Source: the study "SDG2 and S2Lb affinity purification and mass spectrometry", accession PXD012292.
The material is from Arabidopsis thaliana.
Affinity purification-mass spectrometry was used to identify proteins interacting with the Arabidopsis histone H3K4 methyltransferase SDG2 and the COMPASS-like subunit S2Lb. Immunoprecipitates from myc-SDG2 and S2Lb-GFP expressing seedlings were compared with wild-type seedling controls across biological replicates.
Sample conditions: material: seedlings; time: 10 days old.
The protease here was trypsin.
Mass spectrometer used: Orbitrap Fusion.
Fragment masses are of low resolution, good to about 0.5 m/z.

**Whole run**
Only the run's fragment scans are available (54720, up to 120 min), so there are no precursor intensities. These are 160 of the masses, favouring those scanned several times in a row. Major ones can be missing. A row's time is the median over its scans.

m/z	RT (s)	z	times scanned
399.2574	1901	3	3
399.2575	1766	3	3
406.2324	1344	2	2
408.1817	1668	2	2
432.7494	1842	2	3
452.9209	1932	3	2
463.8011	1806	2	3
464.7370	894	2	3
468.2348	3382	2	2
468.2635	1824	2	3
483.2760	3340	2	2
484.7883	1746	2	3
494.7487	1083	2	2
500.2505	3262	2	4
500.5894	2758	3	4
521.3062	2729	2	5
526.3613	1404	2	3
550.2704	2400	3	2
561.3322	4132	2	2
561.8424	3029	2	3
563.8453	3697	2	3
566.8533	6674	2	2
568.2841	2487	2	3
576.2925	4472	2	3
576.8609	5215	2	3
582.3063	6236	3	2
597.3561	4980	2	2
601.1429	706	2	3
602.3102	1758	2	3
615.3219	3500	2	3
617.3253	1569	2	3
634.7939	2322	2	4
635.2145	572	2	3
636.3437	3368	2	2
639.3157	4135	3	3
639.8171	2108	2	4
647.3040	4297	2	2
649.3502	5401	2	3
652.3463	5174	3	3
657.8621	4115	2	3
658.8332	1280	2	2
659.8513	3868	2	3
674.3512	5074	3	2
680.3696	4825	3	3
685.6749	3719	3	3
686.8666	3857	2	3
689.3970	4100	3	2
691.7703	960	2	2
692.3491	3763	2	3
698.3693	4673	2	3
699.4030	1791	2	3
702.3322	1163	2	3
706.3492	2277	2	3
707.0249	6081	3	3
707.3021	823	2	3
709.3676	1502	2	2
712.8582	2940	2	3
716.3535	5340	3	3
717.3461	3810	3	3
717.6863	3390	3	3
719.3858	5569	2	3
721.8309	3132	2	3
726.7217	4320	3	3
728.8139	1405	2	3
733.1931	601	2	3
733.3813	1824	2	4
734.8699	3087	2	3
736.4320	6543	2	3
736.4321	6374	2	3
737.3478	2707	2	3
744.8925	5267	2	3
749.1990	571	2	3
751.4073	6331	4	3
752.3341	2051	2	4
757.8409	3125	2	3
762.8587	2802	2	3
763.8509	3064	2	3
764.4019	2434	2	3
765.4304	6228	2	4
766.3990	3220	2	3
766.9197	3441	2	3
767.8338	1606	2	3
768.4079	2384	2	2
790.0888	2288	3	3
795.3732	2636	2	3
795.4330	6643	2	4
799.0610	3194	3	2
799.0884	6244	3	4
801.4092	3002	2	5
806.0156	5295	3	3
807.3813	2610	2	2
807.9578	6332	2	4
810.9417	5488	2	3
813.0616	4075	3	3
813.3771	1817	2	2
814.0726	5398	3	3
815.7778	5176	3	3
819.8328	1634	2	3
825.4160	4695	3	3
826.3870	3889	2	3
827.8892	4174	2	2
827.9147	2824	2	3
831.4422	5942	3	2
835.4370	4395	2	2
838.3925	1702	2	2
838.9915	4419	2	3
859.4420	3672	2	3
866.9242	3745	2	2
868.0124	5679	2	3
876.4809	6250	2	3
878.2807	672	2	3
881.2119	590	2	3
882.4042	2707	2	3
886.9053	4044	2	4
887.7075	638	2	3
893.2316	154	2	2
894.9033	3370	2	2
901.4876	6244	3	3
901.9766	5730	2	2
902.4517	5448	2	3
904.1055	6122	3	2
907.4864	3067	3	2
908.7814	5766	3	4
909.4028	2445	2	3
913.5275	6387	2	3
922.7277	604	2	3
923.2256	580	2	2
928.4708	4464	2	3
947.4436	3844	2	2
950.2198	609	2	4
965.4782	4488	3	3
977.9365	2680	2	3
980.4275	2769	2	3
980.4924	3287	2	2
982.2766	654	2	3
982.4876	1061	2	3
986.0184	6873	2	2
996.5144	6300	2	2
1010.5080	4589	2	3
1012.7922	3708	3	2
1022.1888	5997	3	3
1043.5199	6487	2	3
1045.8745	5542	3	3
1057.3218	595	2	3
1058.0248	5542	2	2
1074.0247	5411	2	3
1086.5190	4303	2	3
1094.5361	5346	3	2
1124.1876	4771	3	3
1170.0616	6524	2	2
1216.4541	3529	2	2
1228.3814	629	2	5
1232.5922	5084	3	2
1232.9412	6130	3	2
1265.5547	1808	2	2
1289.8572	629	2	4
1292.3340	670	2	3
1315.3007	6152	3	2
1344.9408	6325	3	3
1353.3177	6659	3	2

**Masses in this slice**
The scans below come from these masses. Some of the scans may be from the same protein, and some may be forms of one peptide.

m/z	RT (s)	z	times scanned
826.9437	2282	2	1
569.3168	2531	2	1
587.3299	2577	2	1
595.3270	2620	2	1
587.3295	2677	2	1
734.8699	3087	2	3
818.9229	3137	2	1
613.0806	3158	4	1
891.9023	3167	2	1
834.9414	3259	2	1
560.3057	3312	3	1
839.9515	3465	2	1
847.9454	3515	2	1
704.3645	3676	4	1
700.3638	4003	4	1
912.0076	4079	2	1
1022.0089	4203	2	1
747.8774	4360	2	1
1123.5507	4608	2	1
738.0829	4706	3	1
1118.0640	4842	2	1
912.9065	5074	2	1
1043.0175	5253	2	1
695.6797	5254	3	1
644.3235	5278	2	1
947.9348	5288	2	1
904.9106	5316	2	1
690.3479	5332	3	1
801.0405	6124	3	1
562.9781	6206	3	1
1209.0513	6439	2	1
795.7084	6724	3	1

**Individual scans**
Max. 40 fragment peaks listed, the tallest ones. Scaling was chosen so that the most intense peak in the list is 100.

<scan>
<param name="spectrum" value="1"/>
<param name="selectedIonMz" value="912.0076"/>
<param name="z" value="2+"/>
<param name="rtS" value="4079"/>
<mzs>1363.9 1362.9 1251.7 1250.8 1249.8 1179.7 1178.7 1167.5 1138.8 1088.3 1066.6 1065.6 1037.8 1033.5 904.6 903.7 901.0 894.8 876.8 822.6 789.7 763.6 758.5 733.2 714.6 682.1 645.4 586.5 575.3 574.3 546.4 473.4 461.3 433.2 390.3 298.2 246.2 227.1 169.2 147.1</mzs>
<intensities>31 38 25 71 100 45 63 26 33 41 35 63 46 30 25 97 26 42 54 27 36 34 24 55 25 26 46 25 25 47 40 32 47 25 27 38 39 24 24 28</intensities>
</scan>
Peptide: APEYLALNEHVLNIVK
Posterior probability: 99%
Source protein: Protein DJ-1 homolog D (DJ1D, Q9M8R4)
Assignments: y_1+ = 147.1; b_2+ = 169.2; y_2+ = 246.2; b_3+ = 298.2; a_4+ = 433.2; b_4+ = 461.3; y_4+ = 473.4; a_5+ = 546.4; b_5+ = 574.3; y_5+ = 586.5; b_6+ = 645.4; y_12++ = 682.1; b_13++ = 733.2; b_7+ = 758.5; y_13++ = 763.6; b_14++ = 789.7; y_7+ = 822.6; y_15++ = 876.8; y_9+ = 1065.6; y_9+ iso1 = 1066.6; y_10+ = 1178.7; y_10+ iso1 = 1179.7; y_11+ = 1249.8; y_11+ iso1 = 1250.8; y_12+ = 1362.9; y_12+ iso1 = 1363.9

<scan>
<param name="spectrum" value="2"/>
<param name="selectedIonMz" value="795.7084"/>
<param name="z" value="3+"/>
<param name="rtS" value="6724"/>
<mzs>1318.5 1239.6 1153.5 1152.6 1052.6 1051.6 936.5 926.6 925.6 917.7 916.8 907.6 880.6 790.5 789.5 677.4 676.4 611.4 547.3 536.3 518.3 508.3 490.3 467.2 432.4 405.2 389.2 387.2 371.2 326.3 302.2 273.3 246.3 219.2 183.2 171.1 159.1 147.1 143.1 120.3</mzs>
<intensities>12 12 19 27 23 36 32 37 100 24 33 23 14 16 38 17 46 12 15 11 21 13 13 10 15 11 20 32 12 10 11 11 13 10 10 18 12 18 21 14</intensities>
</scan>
Peptide: GLMSFPLDGNNSTDFIEDWVK
Posterior probability: 99%
Source protein: Beta carbonic anhydrase 1, chloroplastic (BCA1, P27140) (or a close relative)
Assignments: immonium F = 120.3; a_2+ = 143.1; y_1+ = 147.1; immonium W = 159.1; b_2+ = 171.1; y_2+ = 246.3; b_3+ = 302.2; b_4-H2O+ = 371.2; b_4+ = 389.2; y_3+ = 432.4; b_5-H2O+ = 518.3; b_5+ = 536.3; y_4+ = 547.3; y_10-H2O++ = 611.4; y_5+ = 676.4; y_6+ = 789.5; y_6+ iso1 = 790.5; y_16++ = 925.6; y_7+ = 936.5; y_8+ = 1051.6; y_8+ iso1 = 1052.6; y_9+ = 1152.6; y_9+ iso1 = 1153.5; y_10+ = 1239.6

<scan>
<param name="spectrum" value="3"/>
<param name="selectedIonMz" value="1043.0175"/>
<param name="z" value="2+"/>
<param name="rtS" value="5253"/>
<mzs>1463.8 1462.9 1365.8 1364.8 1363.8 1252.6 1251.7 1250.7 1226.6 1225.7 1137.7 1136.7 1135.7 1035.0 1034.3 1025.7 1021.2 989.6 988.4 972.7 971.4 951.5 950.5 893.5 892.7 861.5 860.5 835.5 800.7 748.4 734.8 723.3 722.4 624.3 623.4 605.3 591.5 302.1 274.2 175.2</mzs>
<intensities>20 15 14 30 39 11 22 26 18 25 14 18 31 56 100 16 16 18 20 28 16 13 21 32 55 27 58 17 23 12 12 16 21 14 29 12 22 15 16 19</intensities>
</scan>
Peptide: (+42.01)-VC(+57.02)PSHVLDFQPGDAFVVR
Posterior probability: 85%
Source protein: Beta carbonic anhydrase 1, chloroplastic (BCA1, P27140)
Assignments: y_1+ = 175.2; a_2+ or y_2+ = 274.2; b_2+ = 302.1; y_5+ = 591.5; b_5-H2O+ = 605.3; b_5+ = 623.4; b_5+ iso1 = 624.3; b_6+ = 722.4; y_14++ = 800.7; b_7+ = 835.5; y_8+ = 860.5; y_8+ iso1 = 861.5; y_16++ = 892.7; b_8+ = 950.5; b_8+ iso1 = 951.5; y_17++ = 972.7; y_9+ = 988.4; precursor-H2O++ = 1034.3; y_10+ = 1135.7; y_10+ iso1 = 1136.7; b_10+ = 1225.7; b_10+ iso1 = 1226.6; y_11+ = 1250.7; y_11+ iso1 = 1251.7; y_12+ = 1363.8; y_12+ iso1 = 1364.8; y_13+ = 1462.9

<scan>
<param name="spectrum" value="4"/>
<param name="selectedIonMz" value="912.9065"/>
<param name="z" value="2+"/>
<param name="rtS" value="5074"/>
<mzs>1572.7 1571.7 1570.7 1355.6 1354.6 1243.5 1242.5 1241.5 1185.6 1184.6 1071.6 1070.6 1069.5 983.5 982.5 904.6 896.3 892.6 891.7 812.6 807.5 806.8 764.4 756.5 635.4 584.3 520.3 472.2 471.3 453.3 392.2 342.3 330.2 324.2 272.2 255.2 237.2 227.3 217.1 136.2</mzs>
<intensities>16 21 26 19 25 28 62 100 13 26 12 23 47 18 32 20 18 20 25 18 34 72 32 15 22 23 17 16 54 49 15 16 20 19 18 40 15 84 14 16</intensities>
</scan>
Peptide: (+42.01)-VISELGDSAFEDQC(+57.02)GR
Posterior probability: 85%
Source protein: Beta carbonic anhydrase 1, chloroplastic (BCA1, P27140)
Assignments: a_2+ = 227.3; b_2-H2O+ = 237.2; b_2+ = 255.2; b_3-H2O+ = 324.2; b_3+ = 342.3; y_3+ = 392.2; b_4-H2O+ = 453.3; b_4+ = 471.3; b_4+ iso1 = 472.2; y_4+ = 520.3; b_5+ = 584.3; y_5+ = 635.4; b_7+ = 756.5; y_6+ = 764.4; y_8+ = 982.5; y_8+ iso1 = 983.5; y_9+ = 1069.5; y_9+ iso1 = 1070.6; y_10+ = 1184.6; y_10+ iso1 = 1185.6; y_11+ = 1241.5; y_11+ iso1 = 1242.5; y_12+ = 1354.6; y_12+ iso1 = 1355.6; y_14+ = 1570.7; y_14+ iso1 = 1571.7

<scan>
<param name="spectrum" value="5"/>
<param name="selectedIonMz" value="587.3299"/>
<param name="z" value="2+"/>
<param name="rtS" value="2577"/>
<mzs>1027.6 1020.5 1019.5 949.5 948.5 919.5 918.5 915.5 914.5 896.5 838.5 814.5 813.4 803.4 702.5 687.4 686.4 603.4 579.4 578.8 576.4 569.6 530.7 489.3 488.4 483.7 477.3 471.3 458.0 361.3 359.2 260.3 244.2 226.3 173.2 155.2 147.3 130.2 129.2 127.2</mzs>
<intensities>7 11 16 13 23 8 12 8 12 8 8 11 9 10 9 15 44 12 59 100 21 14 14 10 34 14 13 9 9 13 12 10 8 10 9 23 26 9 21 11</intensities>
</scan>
Peptide: (+26.02)-KAFDPVETIK
Posterior probability: 90%
Source protein: Beta carbonic anhydrase 1, chloroplastic (BCA1, P27140)
Assignments: a_1+ = 127.2; y_1-H2O+ = 129.2; y_1+ = 147.3; b_1+ = 155.2; b_2+ = 226.3; y_2+ = 260.3; y_3+ = 361.3; b_8++ = 458.0; b_4-NH3+ = 471.3; b_4+ = 488.4; b_4+ iso1 = 489.3; precursor-H2O++ = 578.8; y_6+ = 686.4; y_6+ iso1 = 687.4; b_7+ = 813.4; b_8-H2O+ = 896.5; b_8+ = 914.5; b_8+ iso1 = 915.5; y_8+ = 948.5; y_8+ iso1 = 949.5; y_9+ = 1019.5; y_9+ iso1 = 1020.5; b_9+ = 1027.6

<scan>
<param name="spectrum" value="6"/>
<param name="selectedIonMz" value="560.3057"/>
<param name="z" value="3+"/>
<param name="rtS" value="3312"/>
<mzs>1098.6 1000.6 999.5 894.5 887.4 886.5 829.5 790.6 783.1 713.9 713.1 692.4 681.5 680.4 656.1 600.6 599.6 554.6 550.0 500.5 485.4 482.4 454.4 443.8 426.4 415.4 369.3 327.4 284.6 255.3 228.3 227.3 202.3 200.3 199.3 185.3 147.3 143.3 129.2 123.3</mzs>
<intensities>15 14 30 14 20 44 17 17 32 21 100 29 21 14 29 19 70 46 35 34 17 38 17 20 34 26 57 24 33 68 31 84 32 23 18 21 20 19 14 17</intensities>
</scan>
Peptide: (+26.02)-VENIVVIGHSAC(+57.02)GGIK
Posterior probability: 80%
Source protein: Beta carbonic anhydrase 1, chloroplastic (BCA1, P27140) (or a close relative), if the peptide is right
Assignments: y_1-H2O+ = 129.2; y_1+ = 147.3; b_3++ = 185.3; a_2+ = 227.3; b_2+ = 255.3; b_3+ = 369.3; y_8++ = 415.4; y_9++ = 443.8; a_4+ = 454.4; b_4+ = 482.4; b_9-H2O++ = 485.4; y_10++ = 500.5; y_11++ = 550.0; precursor-H2O+++ = 554.6; y_12++ = 599.6; y_13++ = 656.1; b_6+ = 680.4; y_7+ = 692.4; y_14++ = 713.1; y_8+ = 829.5; y_9+ = 886.5; y_9+ iso1 = 887.4; y_10+ = 999.5; y_10+ iso1 = 1000.6; y_11+ = 1098.6

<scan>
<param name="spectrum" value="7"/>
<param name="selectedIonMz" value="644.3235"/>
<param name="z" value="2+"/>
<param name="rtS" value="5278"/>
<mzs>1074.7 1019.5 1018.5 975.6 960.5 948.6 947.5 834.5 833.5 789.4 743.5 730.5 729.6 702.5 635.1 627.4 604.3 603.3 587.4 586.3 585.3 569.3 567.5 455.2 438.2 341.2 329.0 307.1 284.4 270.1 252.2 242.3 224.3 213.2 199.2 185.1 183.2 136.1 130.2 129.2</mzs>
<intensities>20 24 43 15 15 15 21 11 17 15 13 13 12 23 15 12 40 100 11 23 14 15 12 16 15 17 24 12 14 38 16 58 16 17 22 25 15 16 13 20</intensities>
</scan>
Peptide: (+42.01)-NIANMVPPFDK
Posterior probability: 55%
Source protein: Beta carbonic anhydrase 1, chloroplastic (BCA1, P27140) (or a close relative), if the peptide is right
Assignments: y_1-H2O+ or a_1+ = 129.2; a_2+ = 242.3; b_2-H2O+ = 252.2; b_2+ = 270.1; b_3+ = 341.2; b_4-NH3+ = 438.2; b_4+ = 455.2; b_5-NH3+ = 569.3; y_5-H2O+ = 585.3; b_5+ = 586.3; b_5+ iso1 = 587.4; y_5+ = 603.3; y_5+ iso1 = 604.3; y_6+ = 702.5; y_7+ = 833.5; y_7+ iso1 = 834.5; y_8+ = 947.5; y_8+ iso1 = 948.6; y_9+ = 1018.5; y_9+ iso1 = 1019.5

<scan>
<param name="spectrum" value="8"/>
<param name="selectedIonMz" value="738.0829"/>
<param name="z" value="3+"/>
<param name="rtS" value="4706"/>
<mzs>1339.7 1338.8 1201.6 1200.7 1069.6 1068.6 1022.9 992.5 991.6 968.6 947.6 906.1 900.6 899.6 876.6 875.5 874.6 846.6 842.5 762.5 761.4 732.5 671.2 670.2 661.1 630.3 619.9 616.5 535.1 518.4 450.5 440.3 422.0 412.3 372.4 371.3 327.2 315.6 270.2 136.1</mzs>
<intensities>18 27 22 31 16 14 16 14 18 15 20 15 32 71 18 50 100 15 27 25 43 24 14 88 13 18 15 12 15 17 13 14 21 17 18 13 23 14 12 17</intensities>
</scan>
Peptide: RYNITLLPGDGIGPEVISVAK
Posterior probability: 90%
Source protein: 3-isopropylmalate dehydrogenase 3, chloroplastic (IMDH3, Q9SA14)
Assignments: immonium Y = 136.1; y_8++ = 422.0; y_9++ = 450.5; y_6+ = 616.5; b_5-H2O+ = 630.3; y_14++ = 670.2; precursor-H2O+++ = 732.5; b_6+ = 761.4; b_6+ iso1 = 762.5; y_8+ = 842.5; b_7+ = 874.6; b_7+ iso1 = 875.5; y_9+ = 899.6; y_9+ iso1 = 900.6; y_11+ = 1069.6; b_11+ = 1200.7; b_11+ iso1 = 1201.6; y_14+ = 1338.8; y_14+ iso1 = 1339.7

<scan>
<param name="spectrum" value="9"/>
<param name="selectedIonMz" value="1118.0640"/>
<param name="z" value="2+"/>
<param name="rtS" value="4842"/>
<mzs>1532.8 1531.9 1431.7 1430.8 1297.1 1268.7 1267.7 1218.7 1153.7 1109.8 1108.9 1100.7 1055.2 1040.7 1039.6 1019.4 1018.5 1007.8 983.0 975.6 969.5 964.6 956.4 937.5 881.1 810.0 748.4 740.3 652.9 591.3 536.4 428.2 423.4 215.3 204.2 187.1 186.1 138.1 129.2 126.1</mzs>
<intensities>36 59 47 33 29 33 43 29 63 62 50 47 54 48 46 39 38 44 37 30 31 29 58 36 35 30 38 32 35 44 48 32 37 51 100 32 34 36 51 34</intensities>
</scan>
Peptide: TLVNYLTYNGGEGLYTEVTK
Posterior probability: 90%
Source protein: NEDD8-activating enzyme E1 catalytic subunit (ECR1, O65041)
Assignments: y_1-H2O+ = 129.2; b_2+ = 215.3; b_4+ = 428.2; b_5+ = 591.3; y_6+ = 740.3; y_9+ = 1039.6; precursor-H2O++ = 1108.9; y_11+ = 1153.7; y_12+ = 1267.7; y_12+ iso1 = 1268.7; y_13+ = 1430.8; y_14+ = 1531.9; y_14+ iso1 = 1532.8

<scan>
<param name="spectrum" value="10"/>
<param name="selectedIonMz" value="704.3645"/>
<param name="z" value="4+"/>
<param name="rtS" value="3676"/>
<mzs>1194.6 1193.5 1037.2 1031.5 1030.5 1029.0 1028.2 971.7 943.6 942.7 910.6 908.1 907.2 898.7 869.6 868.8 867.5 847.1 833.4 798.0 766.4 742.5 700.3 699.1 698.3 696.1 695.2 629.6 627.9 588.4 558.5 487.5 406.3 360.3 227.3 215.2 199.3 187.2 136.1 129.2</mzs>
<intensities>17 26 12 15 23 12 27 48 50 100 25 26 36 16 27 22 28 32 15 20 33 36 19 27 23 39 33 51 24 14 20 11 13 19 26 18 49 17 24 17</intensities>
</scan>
Peptide: EFM(+15.99)NSEKPVASIC(+57.02)HGQQILAAAGVLK
Posterior probability: 90%
Source protein: Protein DJ-1 homolog D (DJ1D, Q9M8R4)
Assignments: y_1-H2O+ = 129.2; b_3-H2O+ = 406.3; y_5+ = 487.5; y_6+ = 558.5; y_7+ = 629.6; y_8+ = 742.5; y_23+++ = 798.0; y_16++ = 833.4; y_24+++ = 847.1; b_17-H2O++ = 971.7; b_18-H2O++ = 1028.2; b_18++ = 1037.2

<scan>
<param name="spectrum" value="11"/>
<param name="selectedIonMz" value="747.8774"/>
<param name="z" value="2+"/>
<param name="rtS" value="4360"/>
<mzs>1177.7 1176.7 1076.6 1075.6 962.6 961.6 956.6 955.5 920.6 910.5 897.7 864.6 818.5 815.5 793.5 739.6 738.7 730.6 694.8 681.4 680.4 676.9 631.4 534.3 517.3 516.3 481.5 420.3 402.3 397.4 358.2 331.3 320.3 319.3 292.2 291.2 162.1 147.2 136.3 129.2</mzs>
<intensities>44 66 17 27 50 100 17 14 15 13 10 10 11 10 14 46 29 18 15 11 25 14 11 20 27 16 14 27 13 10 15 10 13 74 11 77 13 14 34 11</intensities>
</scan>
Peptide: (+26.02)-YETNPALYGELAK
Posterior probability: 85%
Source protein: Beta carbonic anhydrase 1, chloroplastic (BCA1, P27140) (or a close relative)
Assignments: y_1-H2O+ = 129.2; immonium Y = 136.3; y_1+ = 147.2; a_1+ = 162.1; a_2+ = 291.2; b_2+ = 319.3; y_3+ = 331.3; y_7++ = 397.4; b_3-H2O+ = 402.3; b_3+ = 420.3; y_9++ = 481.5; b_4-H2O+ = 516.3; y_5+ = 517.3; b_4+ = 534.3; b_5+ = 631.4; y_6+ = 680.4; y_6+ iso1 = 681.4; y_7+ = 793.5; b_7+ = 815.5; y_8+ = 864.6; y_9+ = 961.6; y_9+ iso1 = 962.6; y_10+ = 1075.6; y_10+ iso1 = 1076.6; y_11+ = 1176.7; y_11+ iso1 = 1177.7

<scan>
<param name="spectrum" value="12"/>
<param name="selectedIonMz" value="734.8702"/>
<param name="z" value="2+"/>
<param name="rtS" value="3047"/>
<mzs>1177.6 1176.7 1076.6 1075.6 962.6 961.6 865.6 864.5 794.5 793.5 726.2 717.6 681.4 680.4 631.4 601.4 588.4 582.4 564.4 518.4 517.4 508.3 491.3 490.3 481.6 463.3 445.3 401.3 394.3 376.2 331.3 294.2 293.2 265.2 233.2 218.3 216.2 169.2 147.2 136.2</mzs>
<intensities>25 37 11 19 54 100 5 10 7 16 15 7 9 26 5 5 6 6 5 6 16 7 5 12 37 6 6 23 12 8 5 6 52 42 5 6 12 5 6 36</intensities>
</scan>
Relative to scan 11, this peptide measures about 26.01 Da lighter. Recurring here: scan 11's y_5+, y_6+, y_7+, y_8+, y_9+, y_9++, y_10+ and y_11+. Shifted by that mass: scan 11's b_2+ to 293.2, b_3+ to 394.3, b_4+ to 508.3.
Peptide: YETNPALYGELAK
Posterior probability: 99%
Source protein: Beta carbonic anhydrase 1, chloroplastic (BCA1, P27140) (or a close relative)
Assignments: y_1+ = 147.2; y_2+ = 218.3; a_2+ = 265.2; b_2+ = 293.2; y_3+ = 331.3; b_3-H2O+ = 376.2; b_3+ = 394.3; y_9++ = 481.6; b_4-H2O+ = 490.3; b_4+ = 508.3; y_5+ = 517.4; y_5+ iso1 = 518.4; b_5-NH3+ = 588.4; y_6+ = 680.4; y_6+ iso1 = 681.4; precursor-H2O++ = 726.2; y_7+ = 793.5; y_7+ iso1 = 794.5; y_8+ = 864.5; y_8+ iso1 = 865.6; y_9+ = 961.6; y_9+ iso1 = 962.6; y_10+ = 1075.6; y_10+ iso1 = 1076.6; y_11+ = 1176.7; y_11+ iso1 = 1177.6

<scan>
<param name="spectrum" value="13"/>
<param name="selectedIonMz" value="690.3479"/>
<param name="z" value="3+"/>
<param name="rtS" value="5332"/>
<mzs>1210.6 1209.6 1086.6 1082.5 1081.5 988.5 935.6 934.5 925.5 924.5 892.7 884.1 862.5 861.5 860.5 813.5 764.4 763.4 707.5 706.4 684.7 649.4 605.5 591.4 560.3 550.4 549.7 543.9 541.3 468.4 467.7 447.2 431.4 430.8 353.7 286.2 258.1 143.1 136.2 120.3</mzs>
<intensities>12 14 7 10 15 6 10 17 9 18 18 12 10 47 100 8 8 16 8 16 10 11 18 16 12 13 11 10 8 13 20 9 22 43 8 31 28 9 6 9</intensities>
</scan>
Peptide: (+26.02)-VC(+57.02)PSHVLDFQPGDAFVVR
Posterior probability: 35%
Source protein: Beta carbonic anhydrase 1, chloroplastic (BCA1, P27140), if the peptide is right
Assignments: immonium F = 120.3; a_2+ = 258.1; b_2+ = 286.2; y_8++ = 430.8; b_8++ = 467.7; b_9++ = 541.3; y_5+ = 591.4; b_10++ = 605.5; precursor-H2O+++ = 684.7; y_6+ = 706.4; y_6+ iso1 = 707.5; y_7+ = 763.4; y_7+ iso1 = 764.4; y_8+ = 860.5; y_8+ iso1 = 861.5; y_16++ = 892.7; b_8+ = 934.5; b_8+ iso1 = 935.6; y_9+ = 988.5; b_9+ = 1081.5; b_9+ iso1 = 1082.5; b_10+ = 1209.6; b_10+ iso1 = 1210.6

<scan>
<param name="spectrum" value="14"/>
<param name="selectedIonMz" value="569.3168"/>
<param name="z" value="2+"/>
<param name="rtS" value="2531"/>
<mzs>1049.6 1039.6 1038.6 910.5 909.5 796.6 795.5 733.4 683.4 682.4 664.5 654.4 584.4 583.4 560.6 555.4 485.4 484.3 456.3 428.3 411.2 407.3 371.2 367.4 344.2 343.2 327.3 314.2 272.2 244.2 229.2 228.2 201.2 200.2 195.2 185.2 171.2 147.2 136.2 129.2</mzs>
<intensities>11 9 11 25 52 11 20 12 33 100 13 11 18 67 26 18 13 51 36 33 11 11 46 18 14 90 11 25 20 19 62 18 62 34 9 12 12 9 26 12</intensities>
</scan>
Peptide: VENIVVIGHSA
Posterior probability: 99%
Source protein: Beta carbonic anhydrase 1, chloroplastic (BCA1, P27140) (or a close relative)
Assignments: a_2+ = 201.2; b_2+ = 229.2; y_3+ = 314.2; b_3+ = 343.2; y_4+ = 371.2; a_4+ = 428.3; b_4+ = 456.3; y_5+ = 484.3; y_5+ iso1 = 485.4; b_5+ = 555.4; precursor-H2O++ = 560.6; y_6+ = 583.4; y_6+ iso1 = 584.4; b_6+ = 654.4; y_7-H2O+ = 664.5; y_7+ = 682.4; y_7+ iso1 = 683.4; y_8+ = 795.5; y_8+ iso1 = 796.6; y_9+ = 909.5; y_9+ iso1 = 910.5; y_10+ = 1038.6

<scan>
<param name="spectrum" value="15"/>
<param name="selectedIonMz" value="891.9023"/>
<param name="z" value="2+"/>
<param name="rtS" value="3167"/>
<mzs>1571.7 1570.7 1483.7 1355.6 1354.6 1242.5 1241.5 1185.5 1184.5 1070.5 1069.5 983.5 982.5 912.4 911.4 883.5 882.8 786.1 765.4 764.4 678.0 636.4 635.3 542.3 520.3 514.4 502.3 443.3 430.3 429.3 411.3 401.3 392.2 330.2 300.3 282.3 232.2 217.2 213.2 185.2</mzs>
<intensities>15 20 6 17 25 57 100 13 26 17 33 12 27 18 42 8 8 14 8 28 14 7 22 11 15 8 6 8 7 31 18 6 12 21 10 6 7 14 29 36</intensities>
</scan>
Relative to scan 4, this peptide measures about 42.01 Da lighter. The peaks in common include that scan's y_5+, y_6+, y_8+, y_9+, y_10+, y_11+, y_12+ and y_14+. Moved by the same mass: scan 4's b_2+ to 213.2, b_3+ to 300.3, b_4+ to 429.3, b_5+ to 542.3.
Peptide: VISELGDSAFEDQC(+57.02)GR
Posterior probability: 99%
Source protein: Beta carbonic anhydrase 1, chloroplastic (BCA1, P27140)
Assignments: a_2+ = 185.2; b_2+ = 213.2; y_2+ = 232.2; b_3-H2O+ = 282.3; b_3+ = 300.3; y_3+ = 392.2; a_4+ = 401.3; b_4-H2O+ = 411.3; b_4+ = 429.3; b_4+ iso1 = 430.3; y_4-H2O+ = 502.3; a_5+ = 514.4; y_4+ = 520.3; b_5+ = 542.3; y_5+ = 635.3; y_5+ iso1 = 636.4; y_12++ = 678.0; y_6+ = 764.4; y_6+ iso1 = 765.4; y_14++ = 786.1; precursor-H2O++ = 882.8; y_7+ = 911.4; y_7+ iso1 = 912.4; y_8+ = 982.5; y_8+ iso1 = 983.5; y_9+ = 1069.5; y_9+ iso1 = 1070.5; y_10+ = 1184.5; y_10+ iso1 = 1185.5; y_11+ = 1241.5; y_11+ iso1 = 1242.5; y_12+ = 1354.6; y_12+ iso1 = 1355.6; y_13+ = 1483.7; y_14+ = 1570.7; y_14+ iso1 = 1571.7

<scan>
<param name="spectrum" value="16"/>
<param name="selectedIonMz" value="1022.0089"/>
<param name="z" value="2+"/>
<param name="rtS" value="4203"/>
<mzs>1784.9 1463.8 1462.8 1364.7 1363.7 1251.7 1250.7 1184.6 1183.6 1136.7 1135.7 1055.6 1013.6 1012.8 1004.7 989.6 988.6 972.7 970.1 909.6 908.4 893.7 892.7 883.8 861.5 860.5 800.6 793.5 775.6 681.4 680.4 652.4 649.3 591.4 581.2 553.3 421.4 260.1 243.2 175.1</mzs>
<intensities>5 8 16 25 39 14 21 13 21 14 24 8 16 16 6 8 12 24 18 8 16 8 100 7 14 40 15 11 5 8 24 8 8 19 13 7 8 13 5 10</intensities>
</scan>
Compared with scan 3, this peptide measures about 42.02 Da lighter. Recurring here: that scan's y_9+, y_10+, y_11+, y_12+, y_13+, y_14++, y_16++ and y_17++. Shifted by that mass: scan 3's b_2+ to 260.1, b_5+ to 581.2, b_6+ to 680.4, b_7+ to 793.5, b_8+ to 908.4.
Peptide: VC(+57.02)PSHVLDFQPGDAFVVR
Posterior probability: 99%
Source protein: Beta carbonic anhydrase 1, chloroplastic (BCA1, P27140)
Assignments: y_1+ = 175.1; b_2-NH3+ = 243.2; b_2+ = 260.1; a_5+ = 553.3; b_5+ = 581.2; y_5+ = 591.4; a_6+ = 652.4; b_6+ = 680.4; b_6+ iso1 = 681.4; b_7-H2O+ = 775.6; b_7+ = 793.5; y_14++ = 800.6; y_8+ = 860.5; y_8+ iso1 = 861.5; y_16++ = 892.7; b_8+ = 908.4; y_17++ = 972.7; y_9+ = 988.6; y_9+ iso1 = 989.6; precursor-H2O++ = 1012.8; b_9+ = 1055.6; y_10+ = 1135.7; y_10+ iso1 = 1136.7; b_10+ = 1183.6; b_10+ iso1 = 1184.6; y_11+ = 1250.7; y_11+ iso1 = 1251.7; y_12+ = 1363.7; y_12+ iso1 = 1364.7; y_13+ = 1462.8; y_13+ iso1 = 1463.8

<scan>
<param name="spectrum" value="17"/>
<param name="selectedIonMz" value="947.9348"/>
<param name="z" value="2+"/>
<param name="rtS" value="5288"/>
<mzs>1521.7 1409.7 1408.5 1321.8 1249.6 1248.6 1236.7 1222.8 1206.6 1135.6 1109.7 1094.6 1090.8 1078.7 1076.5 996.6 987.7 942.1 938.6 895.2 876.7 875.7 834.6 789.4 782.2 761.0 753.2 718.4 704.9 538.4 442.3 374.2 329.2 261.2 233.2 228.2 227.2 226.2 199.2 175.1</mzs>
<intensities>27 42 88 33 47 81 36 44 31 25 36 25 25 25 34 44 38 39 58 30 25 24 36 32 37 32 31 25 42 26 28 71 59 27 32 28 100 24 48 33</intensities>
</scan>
Peptide: ILFLC(+57.02)GDYMEDYEVK
Posterior probability: 99%
Source protein: Protein DJ-1 homolog D (DJ1D, Q9M8R4)
Assignments: a_2+ = 199.2; b_2+ = 227.2; b_3+ = 374.2; y_4+ = 538.4; y_11++ = 704.9; y_6+ = 782.2; precursor-H2O++ = 938.6; y_8+ = 1076.5; y_10+ = 1248.6; y_10+ iso1 = 1249.6; y_11+ = 1408.5; y_11+ iso1 = 1409.7; y_12+ = 1521.7

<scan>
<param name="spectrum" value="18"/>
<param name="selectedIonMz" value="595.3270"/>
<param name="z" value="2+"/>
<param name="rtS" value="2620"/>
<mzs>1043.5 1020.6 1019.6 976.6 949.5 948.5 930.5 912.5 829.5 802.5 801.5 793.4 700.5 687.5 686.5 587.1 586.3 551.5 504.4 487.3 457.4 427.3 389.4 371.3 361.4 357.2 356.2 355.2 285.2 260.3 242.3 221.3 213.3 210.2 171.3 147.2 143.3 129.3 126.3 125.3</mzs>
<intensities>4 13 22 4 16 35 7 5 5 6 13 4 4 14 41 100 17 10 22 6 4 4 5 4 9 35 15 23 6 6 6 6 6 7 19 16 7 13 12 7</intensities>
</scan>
Compared with scan 5, the neutral mass is about 15.99 Da heavier. Shared peaks include scan 5's y_1+, y_2+, y_6+, y_8+ and y_9+. Moved by the same mass: scan 5's b_1+ to 171.3, b_4+ to 504.4, b_7+ to 829.5, b_8+ to 930.5, b_9+ to 1043.5.
Peptide: (+42.01)-KAFDPVETIK
Posterior probability: 90%
Source protein: Beta carbonic anhydrase 1, chloroplastic (BCA1, P27140)
Assignments: y_1-H2O+ = 129.3; a_1+ = 143.3; y_1+ = 147.2; b_1+ = 171.3; y_2+ = 260.3; y_3+ or a_3+ = 361.4; b_3-H2O+ = 371.3; b_3+ = 389.4; b_4-NH3+ = 487.3; b_4+ = 504.4; precursor-H2O++ = 586.3; y_6+ = 686.5; y_6+ iso1 = 687.5; b_6+ = 700.5; y_7+ = 801.5; y_7+ iso1 = 802.5; b_7+ = 829.5; b_8-H2O+ = 912.5; b_8+ = 930.5; y_8+ = 948.5; y_8+ iso1 = 949.5; y_9+ = 1019.6; y_9+ iso1 = 1020.6; b_9+ = 1043.5

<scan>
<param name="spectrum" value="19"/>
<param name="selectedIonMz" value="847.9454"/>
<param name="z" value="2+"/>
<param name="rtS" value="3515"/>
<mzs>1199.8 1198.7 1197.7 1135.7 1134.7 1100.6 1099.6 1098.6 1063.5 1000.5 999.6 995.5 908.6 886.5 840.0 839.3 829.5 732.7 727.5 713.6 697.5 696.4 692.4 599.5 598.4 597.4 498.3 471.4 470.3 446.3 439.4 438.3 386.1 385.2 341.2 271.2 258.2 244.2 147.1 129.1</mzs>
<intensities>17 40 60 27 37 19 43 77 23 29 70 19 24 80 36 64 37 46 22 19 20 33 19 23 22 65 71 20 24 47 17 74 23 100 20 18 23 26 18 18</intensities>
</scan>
Peptide: (+42.01)-VENIVVIGHSAC(+57.02)GGIK
Posterior probability: 90%
Source protein: Beta carbonic anhydrase 1, chloroplastic (BCA1, P27140) (or a close relative)
Assignments: y_1-H2O+ = 129.1; y_1+ = 147.1; b_2+ = 271.2; b_3+ = 385.2; b_3+ iso1 = 386.1; a_4+ = 470.3; b_4+ = 498.3; b_5+ = 597.4; b_5+ iso1 = 598.4; y_12++ = 599.5; y_7+ = 692.4; b_6+ = 696.4; y_8+ = 829.5; precursor-H2O++ = 839.3; y_9+ = 886.5; y_10+ = 999.6; y_10+ iso1 = 1000.5; y_11+ = 1098.6; y_11+ iso1 = 1099.6; y_12+ = 1197.7; y_12+ iso1 = 1198.7

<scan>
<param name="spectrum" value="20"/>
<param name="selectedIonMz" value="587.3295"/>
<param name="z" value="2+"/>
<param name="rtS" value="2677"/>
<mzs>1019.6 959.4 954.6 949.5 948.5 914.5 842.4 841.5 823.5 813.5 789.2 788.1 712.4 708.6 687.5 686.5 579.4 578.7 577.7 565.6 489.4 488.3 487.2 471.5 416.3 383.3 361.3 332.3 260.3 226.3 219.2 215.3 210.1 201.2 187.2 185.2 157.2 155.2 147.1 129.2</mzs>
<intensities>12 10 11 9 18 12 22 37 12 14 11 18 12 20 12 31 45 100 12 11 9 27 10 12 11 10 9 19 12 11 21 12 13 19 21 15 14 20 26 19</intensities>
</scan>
Same precursor as scan 5, but 2 min later. The peaks in common include scan 5's b_7+, b_8+, y_1+, y_2+, y_3+, y_6+, y_8+ and y_9+.
Peptide: (+26.02)-KAFDPVETIK
Posterior probability: 90%
Source protein: Beta carbonic anhydrase 1, chloroplastic (BCA1, P27140)
Assignments: y_1-H2O+ = 129.2; y_1+ = 147.1; b_1+ = 155.2; b_2+ = 226.3; y_2+ = 260.3; y_3+ = 361.3; b_4+ = 488.3; b_4+ iso1 = 489.4; precursor-H2O++ = 578.7; y_6+ = 686.5; y_6+ iso1 = 687.5; b_7+ = 813.5; b_8+ = 914.5; y_8+ = 948.5; y_8+ iso1 = 949.5; y_9+ = 1019.6

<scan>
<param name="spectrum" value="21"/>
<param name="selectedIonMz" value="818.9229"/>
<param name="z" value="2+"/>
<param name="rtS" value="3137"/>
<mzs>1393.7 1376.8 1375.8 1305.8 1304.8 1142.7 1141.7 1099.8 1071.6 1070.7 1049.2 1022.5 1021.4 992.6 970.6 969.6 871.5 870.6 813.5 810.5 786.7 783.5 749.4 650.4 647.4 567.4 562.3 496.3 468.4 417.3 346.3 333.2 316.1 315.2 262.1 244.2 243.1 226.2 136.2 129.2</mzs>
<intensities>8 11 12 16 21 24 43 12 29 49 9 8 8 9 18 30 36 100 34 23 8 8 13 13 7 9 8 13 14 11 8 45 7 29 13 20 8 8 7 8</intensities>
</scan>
Peptide: C(+57.02)TAYATVGPSLVAAGAK
Posterior probability: 98%
Source protein: Protein DJ-1 homolog D (DJ1D, Q9M8R4)
Assignments: y_1-H2O+ = 129.2; immonium Y = 136.2; b_2-H2O+ = 244.2; b_2+ = 262.1; b_3-H2O+ = 315.2; b_3+ = 333.2; y_4+ = 346.3; y_5+ = 417.3; a_4+ = 468.4; b_4+ = 496.3; y_13-H2O++ = 562.3; b_5+ = 567.4; b_6-H2O+ = 650.4; b_7-H2O+ = 749.4; y_9+ = 813.5; y_10+ = 870.6; y_10+ iso1 = 871.5; y_11+ = 969.6; y_11+ iso1 = 970.6; y_12+ = 1070.7; y_12+ iso1 = 1071.6; y_13+ = 1141.7; y_13+ iso1 = 1142.7; y_14+ = 1304.8; y_14+ iso1 = 1305.8; y_15+ = 1375.8; y_15+ iso1 = 1376.8

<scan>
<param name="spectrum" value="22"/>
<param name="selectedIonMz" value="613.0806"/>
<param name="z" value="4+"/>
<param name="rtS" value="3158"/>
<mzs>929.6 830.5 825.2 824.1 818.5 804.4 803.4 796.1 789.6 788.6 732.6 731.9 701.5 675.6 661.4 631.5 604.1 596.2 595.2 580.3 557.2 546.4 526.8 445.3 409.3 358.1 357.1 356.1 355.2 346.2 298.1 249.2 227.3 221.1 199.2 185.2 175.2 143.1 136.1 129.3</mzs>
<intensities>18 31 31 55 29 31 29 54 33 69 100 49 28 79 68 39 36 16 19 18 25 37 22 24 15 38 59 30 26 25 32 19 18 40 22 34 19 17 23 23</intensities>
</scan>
Peptide: SGKPIASIC(+57.02)HGQLILAAADTVNGR
Posterior probability: 99%
Source protein: Protein DJ-1 homolog D (DJ1D, Q9M8R4)
Assignments: y_1+ = 175.2; y_3+ = 346.2; y_4+ = 445.3; y_5+ = 546.4; y_17+++ = 604.1; y_6+ = 661.4; b_13++ = 675.6; b_14++ = 731.9; b_15++ = 788.6; y_8+ = 803.4; b_16++ = 824.1

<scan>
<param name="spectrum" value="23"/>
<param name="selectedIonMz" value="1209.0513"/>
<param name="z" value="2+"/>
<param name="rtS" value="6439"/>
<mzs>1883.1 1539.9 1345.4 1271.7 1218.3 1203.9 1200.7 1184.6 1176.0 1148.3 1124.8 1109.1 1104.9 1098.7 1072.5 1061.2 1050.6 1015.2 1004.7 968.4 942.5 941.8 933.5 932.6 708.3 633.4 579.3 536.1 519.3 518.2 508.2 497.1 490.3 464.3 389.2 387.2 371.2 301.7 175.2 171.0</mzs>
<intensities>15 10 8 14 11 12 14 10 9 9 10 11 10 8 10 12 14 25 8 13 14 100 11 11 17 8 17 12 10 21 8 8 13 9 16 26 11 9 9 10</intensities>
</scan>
Relative to scan 2, this peptide measures about 31.98 Da heavier. Recurring here: that scan's b_2+, b_4+ and b_5+. Moved by the same mass: that scan's y_3+ to 464.3, y_4+ to 579.3, y_5+ to 708.3, y_7+ to 968.4, y_9+ to 1184.6.
Peptide: GLMSFPLDGNNSTDFIEDW(+31.99)VK
Posterior probability: 90%
Source protein: Beta carbonic anhydrase 1, chloroplastic (BCA1, P27140) (or a close relative)
Assignments: b_2+ = 171.0; b_4-H2O+ = 371.2; b_4+ = 389.2; y_3+ = 464.3; a_5+ = 508.2; b_5-H2O+ = 518.2; b_5+ = 536.1; y_4+ = 579.3; b_6+ = 633.4; y_5+ = 708.3; y_16-H2O++ = 932.6; y_16++ = 941.8; y_7+ = 968.4; a_10+ = 1004.7; y_17++ = 1015.2; y_9+ = 1184.6; y_10+ = 1271.7

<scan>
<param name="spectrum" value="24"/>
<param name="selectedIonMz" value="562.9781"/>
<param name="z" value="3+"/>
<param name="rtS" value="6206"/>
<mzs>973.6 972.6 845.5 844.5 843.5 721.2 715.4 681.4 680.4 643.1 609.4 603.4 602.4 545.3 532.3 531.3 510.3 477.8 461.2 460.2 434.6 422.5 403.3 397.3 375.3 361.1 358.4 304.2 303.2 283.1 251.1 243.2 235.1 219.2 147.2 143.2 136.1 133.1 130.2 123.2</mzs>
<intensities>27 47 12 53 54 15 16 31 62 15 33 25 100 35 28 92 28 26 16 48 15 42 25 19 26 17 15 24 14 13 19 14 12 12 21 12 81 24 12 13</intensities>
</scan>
Peptide: (+26.02)-YGGVGAAIEYAVLHLK
Posterior probability: 90%
Source protein: Beta carbonic anhydrase 1, chloroplastic (BCA1, P27140)
Assignments: y_1-NH3+ = 130.2; immonium Y = 136.1; y_1+ = 147.2; a_2+ = 219.2; y_2-NH3+ = 243.2; b_3+ = 304.2; b_8++ = 358.4; a_4+ = 375.3; y_3+ = 397.3; b_4+ = 403.3; y_7++ or b_9++ = 422.5; b_5+ = 460.2; b_5+ iso1 = 461.2; y_8-H2O++ = 477.8; y_4+ = 510.3; b_6+ = 531.3; b_6+ iso1 = 532.3; b_7+ = 602.4; b_7+ iso1 = 603.4; y_5+ = 609.4; y_12++ = 643.1; y_6+ = 680.4; y_6+ iso1 = 681.4; b_8+ = 715.4; y_14++ = 721.2; y_7+ = 843.5; y_8+ = 972.6; y_8+ iso1 = 973.6

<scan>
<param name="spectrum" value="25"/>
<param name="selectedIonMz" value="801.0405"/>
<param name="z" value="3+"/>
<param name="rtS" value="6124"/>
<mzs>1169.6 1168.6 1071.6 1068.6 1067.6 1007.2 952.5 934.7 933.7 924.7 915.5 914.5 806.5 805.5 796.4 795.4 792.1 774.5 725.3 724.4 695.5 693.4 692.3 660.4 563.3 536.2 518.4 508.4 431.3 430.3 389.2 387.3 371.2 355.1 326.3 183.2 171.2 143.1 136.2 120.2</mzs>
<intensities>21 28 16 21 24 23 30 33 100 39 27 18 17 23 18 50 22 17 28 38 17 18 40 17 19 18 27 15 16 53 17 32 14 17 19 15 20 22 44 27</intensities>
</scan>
Peptide: GLMSFPLDGNNSTDFIEDW(+15.99)VK
Posterior probability: 40%
Source protein: Beta carbonic anhydrase 1, chloroplastic (BCA1, P27140) (or a close relative), if the peptide is right
Assignments: immonium F = 120.2; a_2+ = 143.1; b_2+ = 171.2; b_4-H2O+ = 371.2; b_4+ = 389.2; y_3-H2O+ = 430.3; y_3-H2O+ iso1 = 431.3; b_5+ = 536.2; y_4+ = 563.3; y_5+ = 692.3; y_5+ iso1 = 693.4; precursor-H2O+++ = 795.4; y_6+ = 805.5; y_16++ = 933.7; y_7+ = 952.5; y_17++ = 1007.2; y_8+ = 1067.6; y_8+ iso1 = 1068.6; y_9+ = 1168.6; y_9+ iso1 = 1169.6

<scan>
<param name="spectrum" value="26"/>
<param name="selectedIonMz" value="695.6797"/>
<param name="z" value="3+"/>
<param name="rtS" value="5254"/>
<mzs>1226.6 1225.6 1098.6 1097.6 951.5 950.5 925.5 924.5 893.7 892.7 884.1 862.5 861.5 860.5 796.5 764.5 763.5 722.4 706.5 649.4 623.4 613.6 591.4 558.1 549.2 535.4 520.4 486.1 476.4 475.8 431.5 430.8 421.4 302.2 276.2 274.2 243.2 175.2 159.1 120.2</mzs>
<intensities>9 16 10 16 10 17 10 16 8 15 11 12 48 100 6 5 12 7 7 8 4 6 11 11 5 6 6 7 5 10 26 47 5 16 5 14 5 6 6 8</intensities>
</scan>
The same neutral mass as scan 3, in a different charge state and at about the same time. Recurring here: scan 3's b_5+, b_6+, b_8+, b_10+, y_1+, y_5+, y_8+ and y_16++.
Peptide: (+42.01)-VC(+57.02)PSHVLDFQPGDAFVVR
Posterior probability: 85%
Source protein: Beta carbonic anhydrase 1, chloroplastic (BCA1, P27140)
Assignments: immonium F = 120.2; y_1+ = 175.2; y_2+ = 274.2; b_2+ = 302.2; y_8++ = 430.8; b_8++ = 475.8; y_9-H2O++ = 486.1; y_4+ = 520.4; b_9++ = 549.2; y_5+ = 591.4; b_10++ = 613.6; b_5+ = 623.4; y_6+ = 706.5; b_6+ = 722.4; y_7+ = 763.5; y_7+ iso1 = 764.5; y_8+ = 860.5; y_8+ iso1 = 861.5; y_16++ = 892.7; b_8+ = 950.5; b_8+ iso1 = 951.5; b_9+ = 1097.6; b_9+ iso1 = 1098.6; b_10+ = 1225.6; b_10+ iso1 = 1226.6

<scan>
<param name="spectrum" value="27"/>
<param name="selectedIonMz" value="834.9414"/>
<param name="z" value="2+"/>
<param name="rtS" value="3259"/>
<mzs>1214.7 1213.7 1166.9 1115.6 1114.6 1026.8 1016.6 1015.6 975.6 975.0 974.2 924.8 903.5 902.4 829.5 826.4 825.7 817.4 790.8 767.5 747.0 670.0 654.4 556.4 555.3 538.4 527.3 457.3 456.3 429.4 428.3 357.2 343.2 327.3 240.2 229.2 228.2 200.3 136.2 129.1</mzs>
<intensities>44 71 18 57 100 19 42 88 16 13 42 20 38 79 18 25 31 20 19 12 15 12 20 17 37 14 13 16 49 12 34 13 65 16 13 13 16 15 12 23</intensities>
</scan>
Peptide: VENIVVIGH(+15.99)SAC(+57.02)GGIK
Posterior probability: 30%
Source protein: Beta carbonic anhydrase 1, chloroplastic (BCA1, P27140) (or a close relative), if the peptide is right
Assignments: y_1-H2O+ = 129.1; b_3+ = 343.2; y_4-NH3+ = 357.2; a_4+ = 428.3; b_4+ = 456.3; b_4+ iso1 = 457.3; a_5+ = 527.3; b_5-NH3+ = 538.4; b_5+ = 555.3; b_5+ iso1 = 556.4; b_6+ = 654.4; b_7+ = 767.5; precursor-H2O++ = 825.7; y_9+ = 902.4; y_9+ iso1 = 903.5; y_10+ = 1015.6; y_10+ iso1 = 1016.6; y_11+ = 1114.6; y_11+ iso1 = 1115.6; y_12+ = 1213.7; y_12+ iso1 = 1214.7

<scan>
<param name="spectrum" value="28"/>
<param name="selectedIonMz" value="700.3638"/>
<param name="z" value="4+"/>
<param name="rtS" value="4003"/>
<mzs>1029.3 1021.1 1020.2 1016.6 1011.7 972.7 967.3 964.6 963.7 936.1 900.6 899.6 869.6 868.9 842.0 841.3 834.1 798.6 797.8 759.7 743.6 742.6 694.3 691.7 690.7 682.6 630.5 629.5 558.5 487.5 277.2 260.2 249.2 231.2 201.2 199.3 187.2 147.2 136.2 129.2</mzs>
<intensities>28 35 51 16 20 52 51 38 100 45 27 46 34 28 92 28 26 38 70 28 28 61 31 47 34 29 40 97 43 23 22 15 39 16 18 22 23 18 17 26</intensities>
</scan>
Compared with scan 10, the neutral mass is about 16.00 Da lighter. Shared peaks include scan 10's y_5+, y_6+, y_7+ and y_8+. Moved by the same mass, divided by the ion's charge: that scan's b_18++ to 1029.3.
Peptide: EFMNSEKPVASIC(+57.02)HGQQILAAAGVLK
Posterior probability: 99%
Source protein: Protein DJ-1 homolog D (DJ1D, Q9M8R4)
Assignments: y_1-H2O+ = 129.2; y_1+ = 147.2; a_2+ = 249.2; y_2+ = 260.2; b_2+ = 277.2; y_5+ = 487.5; y_6+ = 558.5; y_7+ = 629.5; y_7+ iso1 = 630.5; y_8+ = 742.6; y_8+ iso1 = 743.6; y_17++ = 868.9; b_16-H2O++ = 899.6; b_8+ or b_17-H2O++ = 963.7; y_19++ = 967.3; b_17++ = 972.7; b_18-H2O++ = 1020.2; b_18++ = 1029.3

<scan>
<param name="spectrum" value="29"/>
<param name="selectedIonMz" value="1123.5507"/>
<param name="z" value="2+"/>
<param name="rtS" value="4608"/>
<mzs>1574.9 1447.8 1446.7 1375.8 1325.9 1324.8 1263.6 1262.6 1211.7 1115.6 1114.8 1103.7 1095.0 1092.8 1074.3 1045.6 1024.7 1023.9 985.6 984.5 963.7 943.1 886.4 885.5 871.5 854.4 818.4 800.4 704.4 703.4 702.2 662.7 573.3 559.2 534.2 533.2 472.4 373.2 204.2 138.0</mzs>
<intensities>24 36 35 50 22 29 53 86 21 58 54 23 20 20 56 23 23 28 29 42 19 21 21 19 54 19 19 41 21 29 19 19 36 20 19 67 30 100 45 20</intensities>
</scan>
Peptide: VPFQSLQALGC(+57.02)QVDAVC(+57.02)PEK
Posterior probability: 99%
Source protein: Protein DJ-1 homolog D (DJ1D, Q9M8R4)
Assignments: y_3+ = 373.2; b_4+ = 472.4; y_4+ = 533.2; y_4+ iso1 = 534.2; b_5+ = 559.2; y_6+ = 703.4; b_7+ = 800.4; y_7+ = 818.4; b_8-NH3+ = 854.4; b_8+ = 871.5; y_17-H2O++ = 943.1; b_9+ = 984.5; b_9+ iso1 = 985.6; y_9+ = 1045.6; y_19++ = 1074.3; precursor-H2O++ = 1114.8; y_11+ = 1262.6; y_11+ iso1 = 1263.6; y_12+ = 1375.8; y_13+ = 1446.7; y_13+ iso1 = 1447.8; y_14+ = 1574.9

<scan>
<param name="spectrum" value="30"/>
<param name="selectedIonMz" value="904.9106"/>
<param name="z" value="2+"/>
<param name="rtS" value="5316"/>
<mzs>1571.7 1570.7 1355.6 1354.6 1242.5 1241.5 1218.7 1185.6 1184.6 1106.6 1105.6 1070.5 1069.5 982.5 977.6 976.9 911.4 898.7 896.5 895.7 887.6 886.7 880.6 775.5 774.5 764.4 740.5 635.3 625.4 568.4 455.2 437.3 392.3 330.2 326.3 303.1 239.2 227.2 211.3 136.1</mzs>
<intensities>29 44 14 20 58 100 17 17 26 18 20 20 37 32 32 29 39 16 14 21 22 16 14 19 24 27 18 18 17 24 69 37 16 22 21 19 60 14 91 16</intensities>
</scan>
Against scan 15, the neutral mass is about 26.02 Da heavier. Shared peaks include scan 15's y_6+, y_7+, y_8+, y_9+, y_10+, y_11+, y_12+ and y_14+. Shifted by that mass: scan 15's b_2+ to 239.2, b_3+ to 326.3, b_4+ to 455.2, b_5+ to 568.4.
Peptide: (+26.02)-VISELGDSAFEDQC(+57.02)GR
Posterior probability: 85%
Source protein: Beta carbonic anhydrase 1, chloroplastic (BCA1, P27140)
Assignments: a_2+ = 211.3; b_2+ = 239.2; b_3+ = 326.3; y_3+ = 392.3; b_4-H2O+ = 437.3; b_4+ = 455.2; b_5+ = 568.4; b_6+ = 625.4; y_5+ = 635.3; b_7+ = 740.5; y_6+ = 764.4; b_9-H2O+ = 880.6; precursor-H2O++ = 895.7; y_7+ = 911.4; y_8+ = 982.5; y_9+ = 1069.5; y_9+ iso1 = 1070.5; y_10+ = 1184.6; y_10+ iso1 = 1185.6; y_11+ = 1241.5; y_11+ iso1 = 1242.5; y_12+ = 1354.6; y_12+ iso1 = 1355.6; y_14+ = 1570.7; y_14+ iso1 = 1571.7

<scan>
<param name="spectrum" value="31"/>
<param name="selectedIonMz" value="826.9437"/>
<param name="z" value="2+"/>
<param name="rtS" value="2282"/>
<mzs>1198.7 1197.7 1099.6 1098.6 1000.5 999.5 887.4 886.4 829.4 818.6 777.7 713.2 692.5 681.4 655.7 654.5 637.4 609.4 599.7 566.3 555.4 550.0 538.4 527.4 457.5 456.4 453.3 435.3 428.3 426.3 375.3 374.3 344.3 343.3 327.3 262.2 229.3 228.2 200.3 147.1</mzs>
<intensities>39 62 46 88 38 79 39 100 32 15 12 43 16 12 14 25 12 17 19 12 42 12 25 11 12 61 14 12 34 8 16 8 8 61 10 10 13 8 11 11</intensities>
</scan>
Against scan 19, this peptide measures about 42.00 Da lighter. Shared peaks include that scan's y_1+, y_7+, y_8+, y_9+, y_10+, y_11+, y_12+ and y_12++. Moved by the same mass: that scan's b_2+ to 229.3, b_3+ to 343.3, b_4+ to 456.4, b_5+ to 555.4, b_6+ to 654.5.
Peptide: VENIVVIGHSAC(+57.02)GGIK
Posterior probability: 99%
Source protein: Beta carbonic anhydrase 1, chloroplastic (BCA1, P27140) (or a close relative)
Assignments: y_1+ = 147.1; b_2+ = 229.3; b_3+ = 343.3; y_4+ = 374.3; a_4+ = 428.3; b_4+ = 456.4; b_4+ iso1 = 457.5; a_5+ = 527.4; b_5-NH3+ = 538.4; y_11++ = 550.0; b_5+ = 555.4; y_12++ = 599.7; b_6-NH3+ = 637.4; b_6+ = 654.5; y_7+ = 692.5; y_14++ = 713.2; y_15++ = 777.7; y_8+ = 829.4; y_9+ = 886.4; y_9+ iso1 = 887.4; y_10+ = 999.5; y_10+ iso1 = 1000.5; y_11+ = 1098.6; y_11+ iso1 = 1099.6; y_12+ = 1197.7; y_12+ iso1 = 1198.7

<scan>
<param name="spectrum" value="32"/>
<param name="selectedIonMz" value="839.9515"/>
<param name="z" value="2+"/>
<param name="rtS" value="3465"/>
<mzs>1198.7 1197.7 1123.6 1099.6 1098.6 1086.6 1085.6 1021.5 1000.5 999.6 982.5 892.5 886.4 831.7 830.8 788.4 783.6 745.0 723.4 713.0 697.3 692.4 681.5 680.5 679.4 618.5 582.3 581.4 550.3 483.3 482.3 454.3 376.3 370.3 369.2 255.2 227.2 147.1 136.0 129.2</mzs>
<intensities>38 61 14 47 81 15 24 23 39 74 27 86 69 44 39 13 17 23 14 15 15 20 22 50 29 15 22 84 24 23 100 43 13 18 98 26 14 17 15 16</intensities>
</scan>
Relative to scan 31, this peptide measures about 26.02 Da heavier. Shared peaks include scan 31's y_1+, y_7+, y_9+, y_10+, y_11+, y_12+ and y_14++. Shifted by that mass: that scan's b_2+ to 255.2, b_3+ to 369.2, b_4+ to 482.3, b_5+ to 581.4, b_6+ to 680.5.
Peptide: (+26.02)-VENIVVIGHSAC(+57.02)GGIK
Posterior probability: 90%
Source protein: Beta carbonic anhydrase 1, chloroplastic (BCA1, P27140) (or a close relative)
Assignments: y_1-H2O+ = 129.2; y_1+ = 147.1; a_2+ = 227.2; b_2+ = 255.2; b_3+ = 369.2; b_3+ iso1 = 370.3; a_4+ = 454.3; b_4+ = 482.3; b_4+ iso1 = 483.3; b_5+ = 581.4; b_5+ iso1 = 582.3; b_6+ = 680.5; b_6+ iso1 = 681.5; y_7+ = 692.4; y_14++ = 713.0; precursor-H2O++ = 830.8; y_9+ = 886.4; y_10-NH3+ = 982.5; y_10+ = 999.6; y_10+ iso1 = 1000.5; y_11+ = 1098.6; y_11+ iso1 = 1099.6; y_12+ = 1197.7; y_12+ iso1 = 1198.7

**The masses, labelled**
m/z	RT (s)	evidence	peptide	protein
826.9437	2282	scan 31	VENIVVIGHSAC(+57.02)GGIK	BCA1 (or a close relative)
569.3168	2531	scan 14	VENIVVIGHSA	BCA1 (or a close relative)
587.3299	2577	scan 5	(+26.02)-KAFDPVETIK	BCA1
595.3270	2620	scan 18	(+42.01)-KAFDPVETIK	BCA1
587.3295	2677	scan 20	(+26.02)-KAFDPVETIK	BCA1
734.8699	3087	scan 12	YETNPALYGELAK	BCA1 (or a close relative)
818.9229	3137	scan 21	C(+57.02)TAYATVGPSLVAAGAK	DJ1D
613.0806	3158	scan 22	SGKPIASIC(+57.02)HGQLILAAADTVNGR	DJ1D
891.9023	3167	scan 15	VISELGDSAFEDQC(+57.02)GR	BCA1
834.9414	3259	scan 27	VENIVVIGH(+15.99)SAC(+57.02)GGIK (only a guess)	BCA1 (or a close relative), if the peptide is right
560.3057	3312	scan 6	(+26.02)-VENIVVIGHSAC(+57.02)GGIK (uncertain)	BCA1 (or a close relative), if the peptide is right
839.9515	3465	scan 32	(+26.02)-VENIVVIGHSAC(+57.02)GGIK	BCA1 (or a close relative)
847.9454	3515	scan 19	(+42.01)-VENIVVIGHSAC(+57.02)GGIK	BCA1 (or a close relative)
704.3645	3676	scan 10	EFM(+15.99)NSEKPVASIC(+57.02)HGQQILAAAGVLK	DJ1D
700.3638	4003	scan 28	EFMNSEKPVASIC(+57.02)HGQQILAAAGVLK	DJ1D
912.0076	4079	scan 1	APEYLALNEHVLNIVK	DJ1D
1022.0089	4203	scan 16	VC(+57.02)PSHVLDFQPGDAFVVR	BCA1
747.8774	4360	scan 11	(+26.02)-YETNPALYGELAK	BCA1 (or a close relative)
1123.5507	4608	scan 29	VPFQSLQALGC(+57.02)QVDAVC(+57.02)PEK	DJ1D
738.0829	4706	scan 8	RYNITLLPGDGIGPEVISVAK	IMDH3
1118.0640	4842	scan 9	TLVNYLTYNGGEGLYTEVTK	ECR1
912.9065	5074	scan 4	(+42.01)-VISELGDSAFEDQC(+57.02)GR	BCA1
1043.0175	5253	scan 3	(+42.01)-VC(+57.02)PSHVLDFQPGDAFVVR	BCA1
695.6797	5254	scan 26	(+42.01)-VC(+57.02)PSHVLDFQPGDAFVVR	BCA1
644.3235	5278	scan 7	(+42.01)-NIANMVPPFDK (uncertain)	BCA1 (or a close relative), if the peptide is right
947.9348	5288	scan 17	ILFLC(+57.02)GDYMEDYEVK	DJ1D
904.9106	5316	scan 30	(+26.02)-VISELGDSAFEDQC(+57.02)GR	BCA1
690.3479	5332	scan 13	(+26.02)-VC(+57.02)PSHVLDFQPGDAFVVR (only a guess)	BCA1, if the peptide is right
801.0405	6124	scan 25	GLMSFPLDGNNSTDFIEDW(+15.99)VK (only a guess)	BCA1 (or a close relative), if the peptide is right
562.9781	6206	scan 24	(+26.02)-YGGVGAAIEYAVLHLK	BCA1
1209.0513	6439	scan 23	GLMSFPLDGNNSTDFIEDW(+31.99)VK	BCA1 (or a close relative)
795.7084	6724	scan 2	GLMSFPLDGNNSTDFIEDWVK	BCA1 (or a close relative)

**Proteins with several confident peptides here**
- Scans 1, 10, 17, 21, 22, 28 and 29: 6 peptides of Protein DJ-1 homolog D (DJ1D, Q9M8R4). These scans cover residues 112-135, 137-153, 200-234 and 285-326 of its 388 residues.
- Scans 2, 3, 4, 5, 11, 12, 14, 15, 16, 18, 19, 20, 23, 24, 26, 30, 31 and 32: 8 peptides of Beta carbonic anhydrase 1, chloroplastic (BCA1, P27140). These scans cover residues 124-133, 144-156, 172-189, 203-255 and 264-279 of its 347 residues. 4 of the peptides could also come from a close relative. Scans 6, 7, 13, 25 and 27 may belong here too.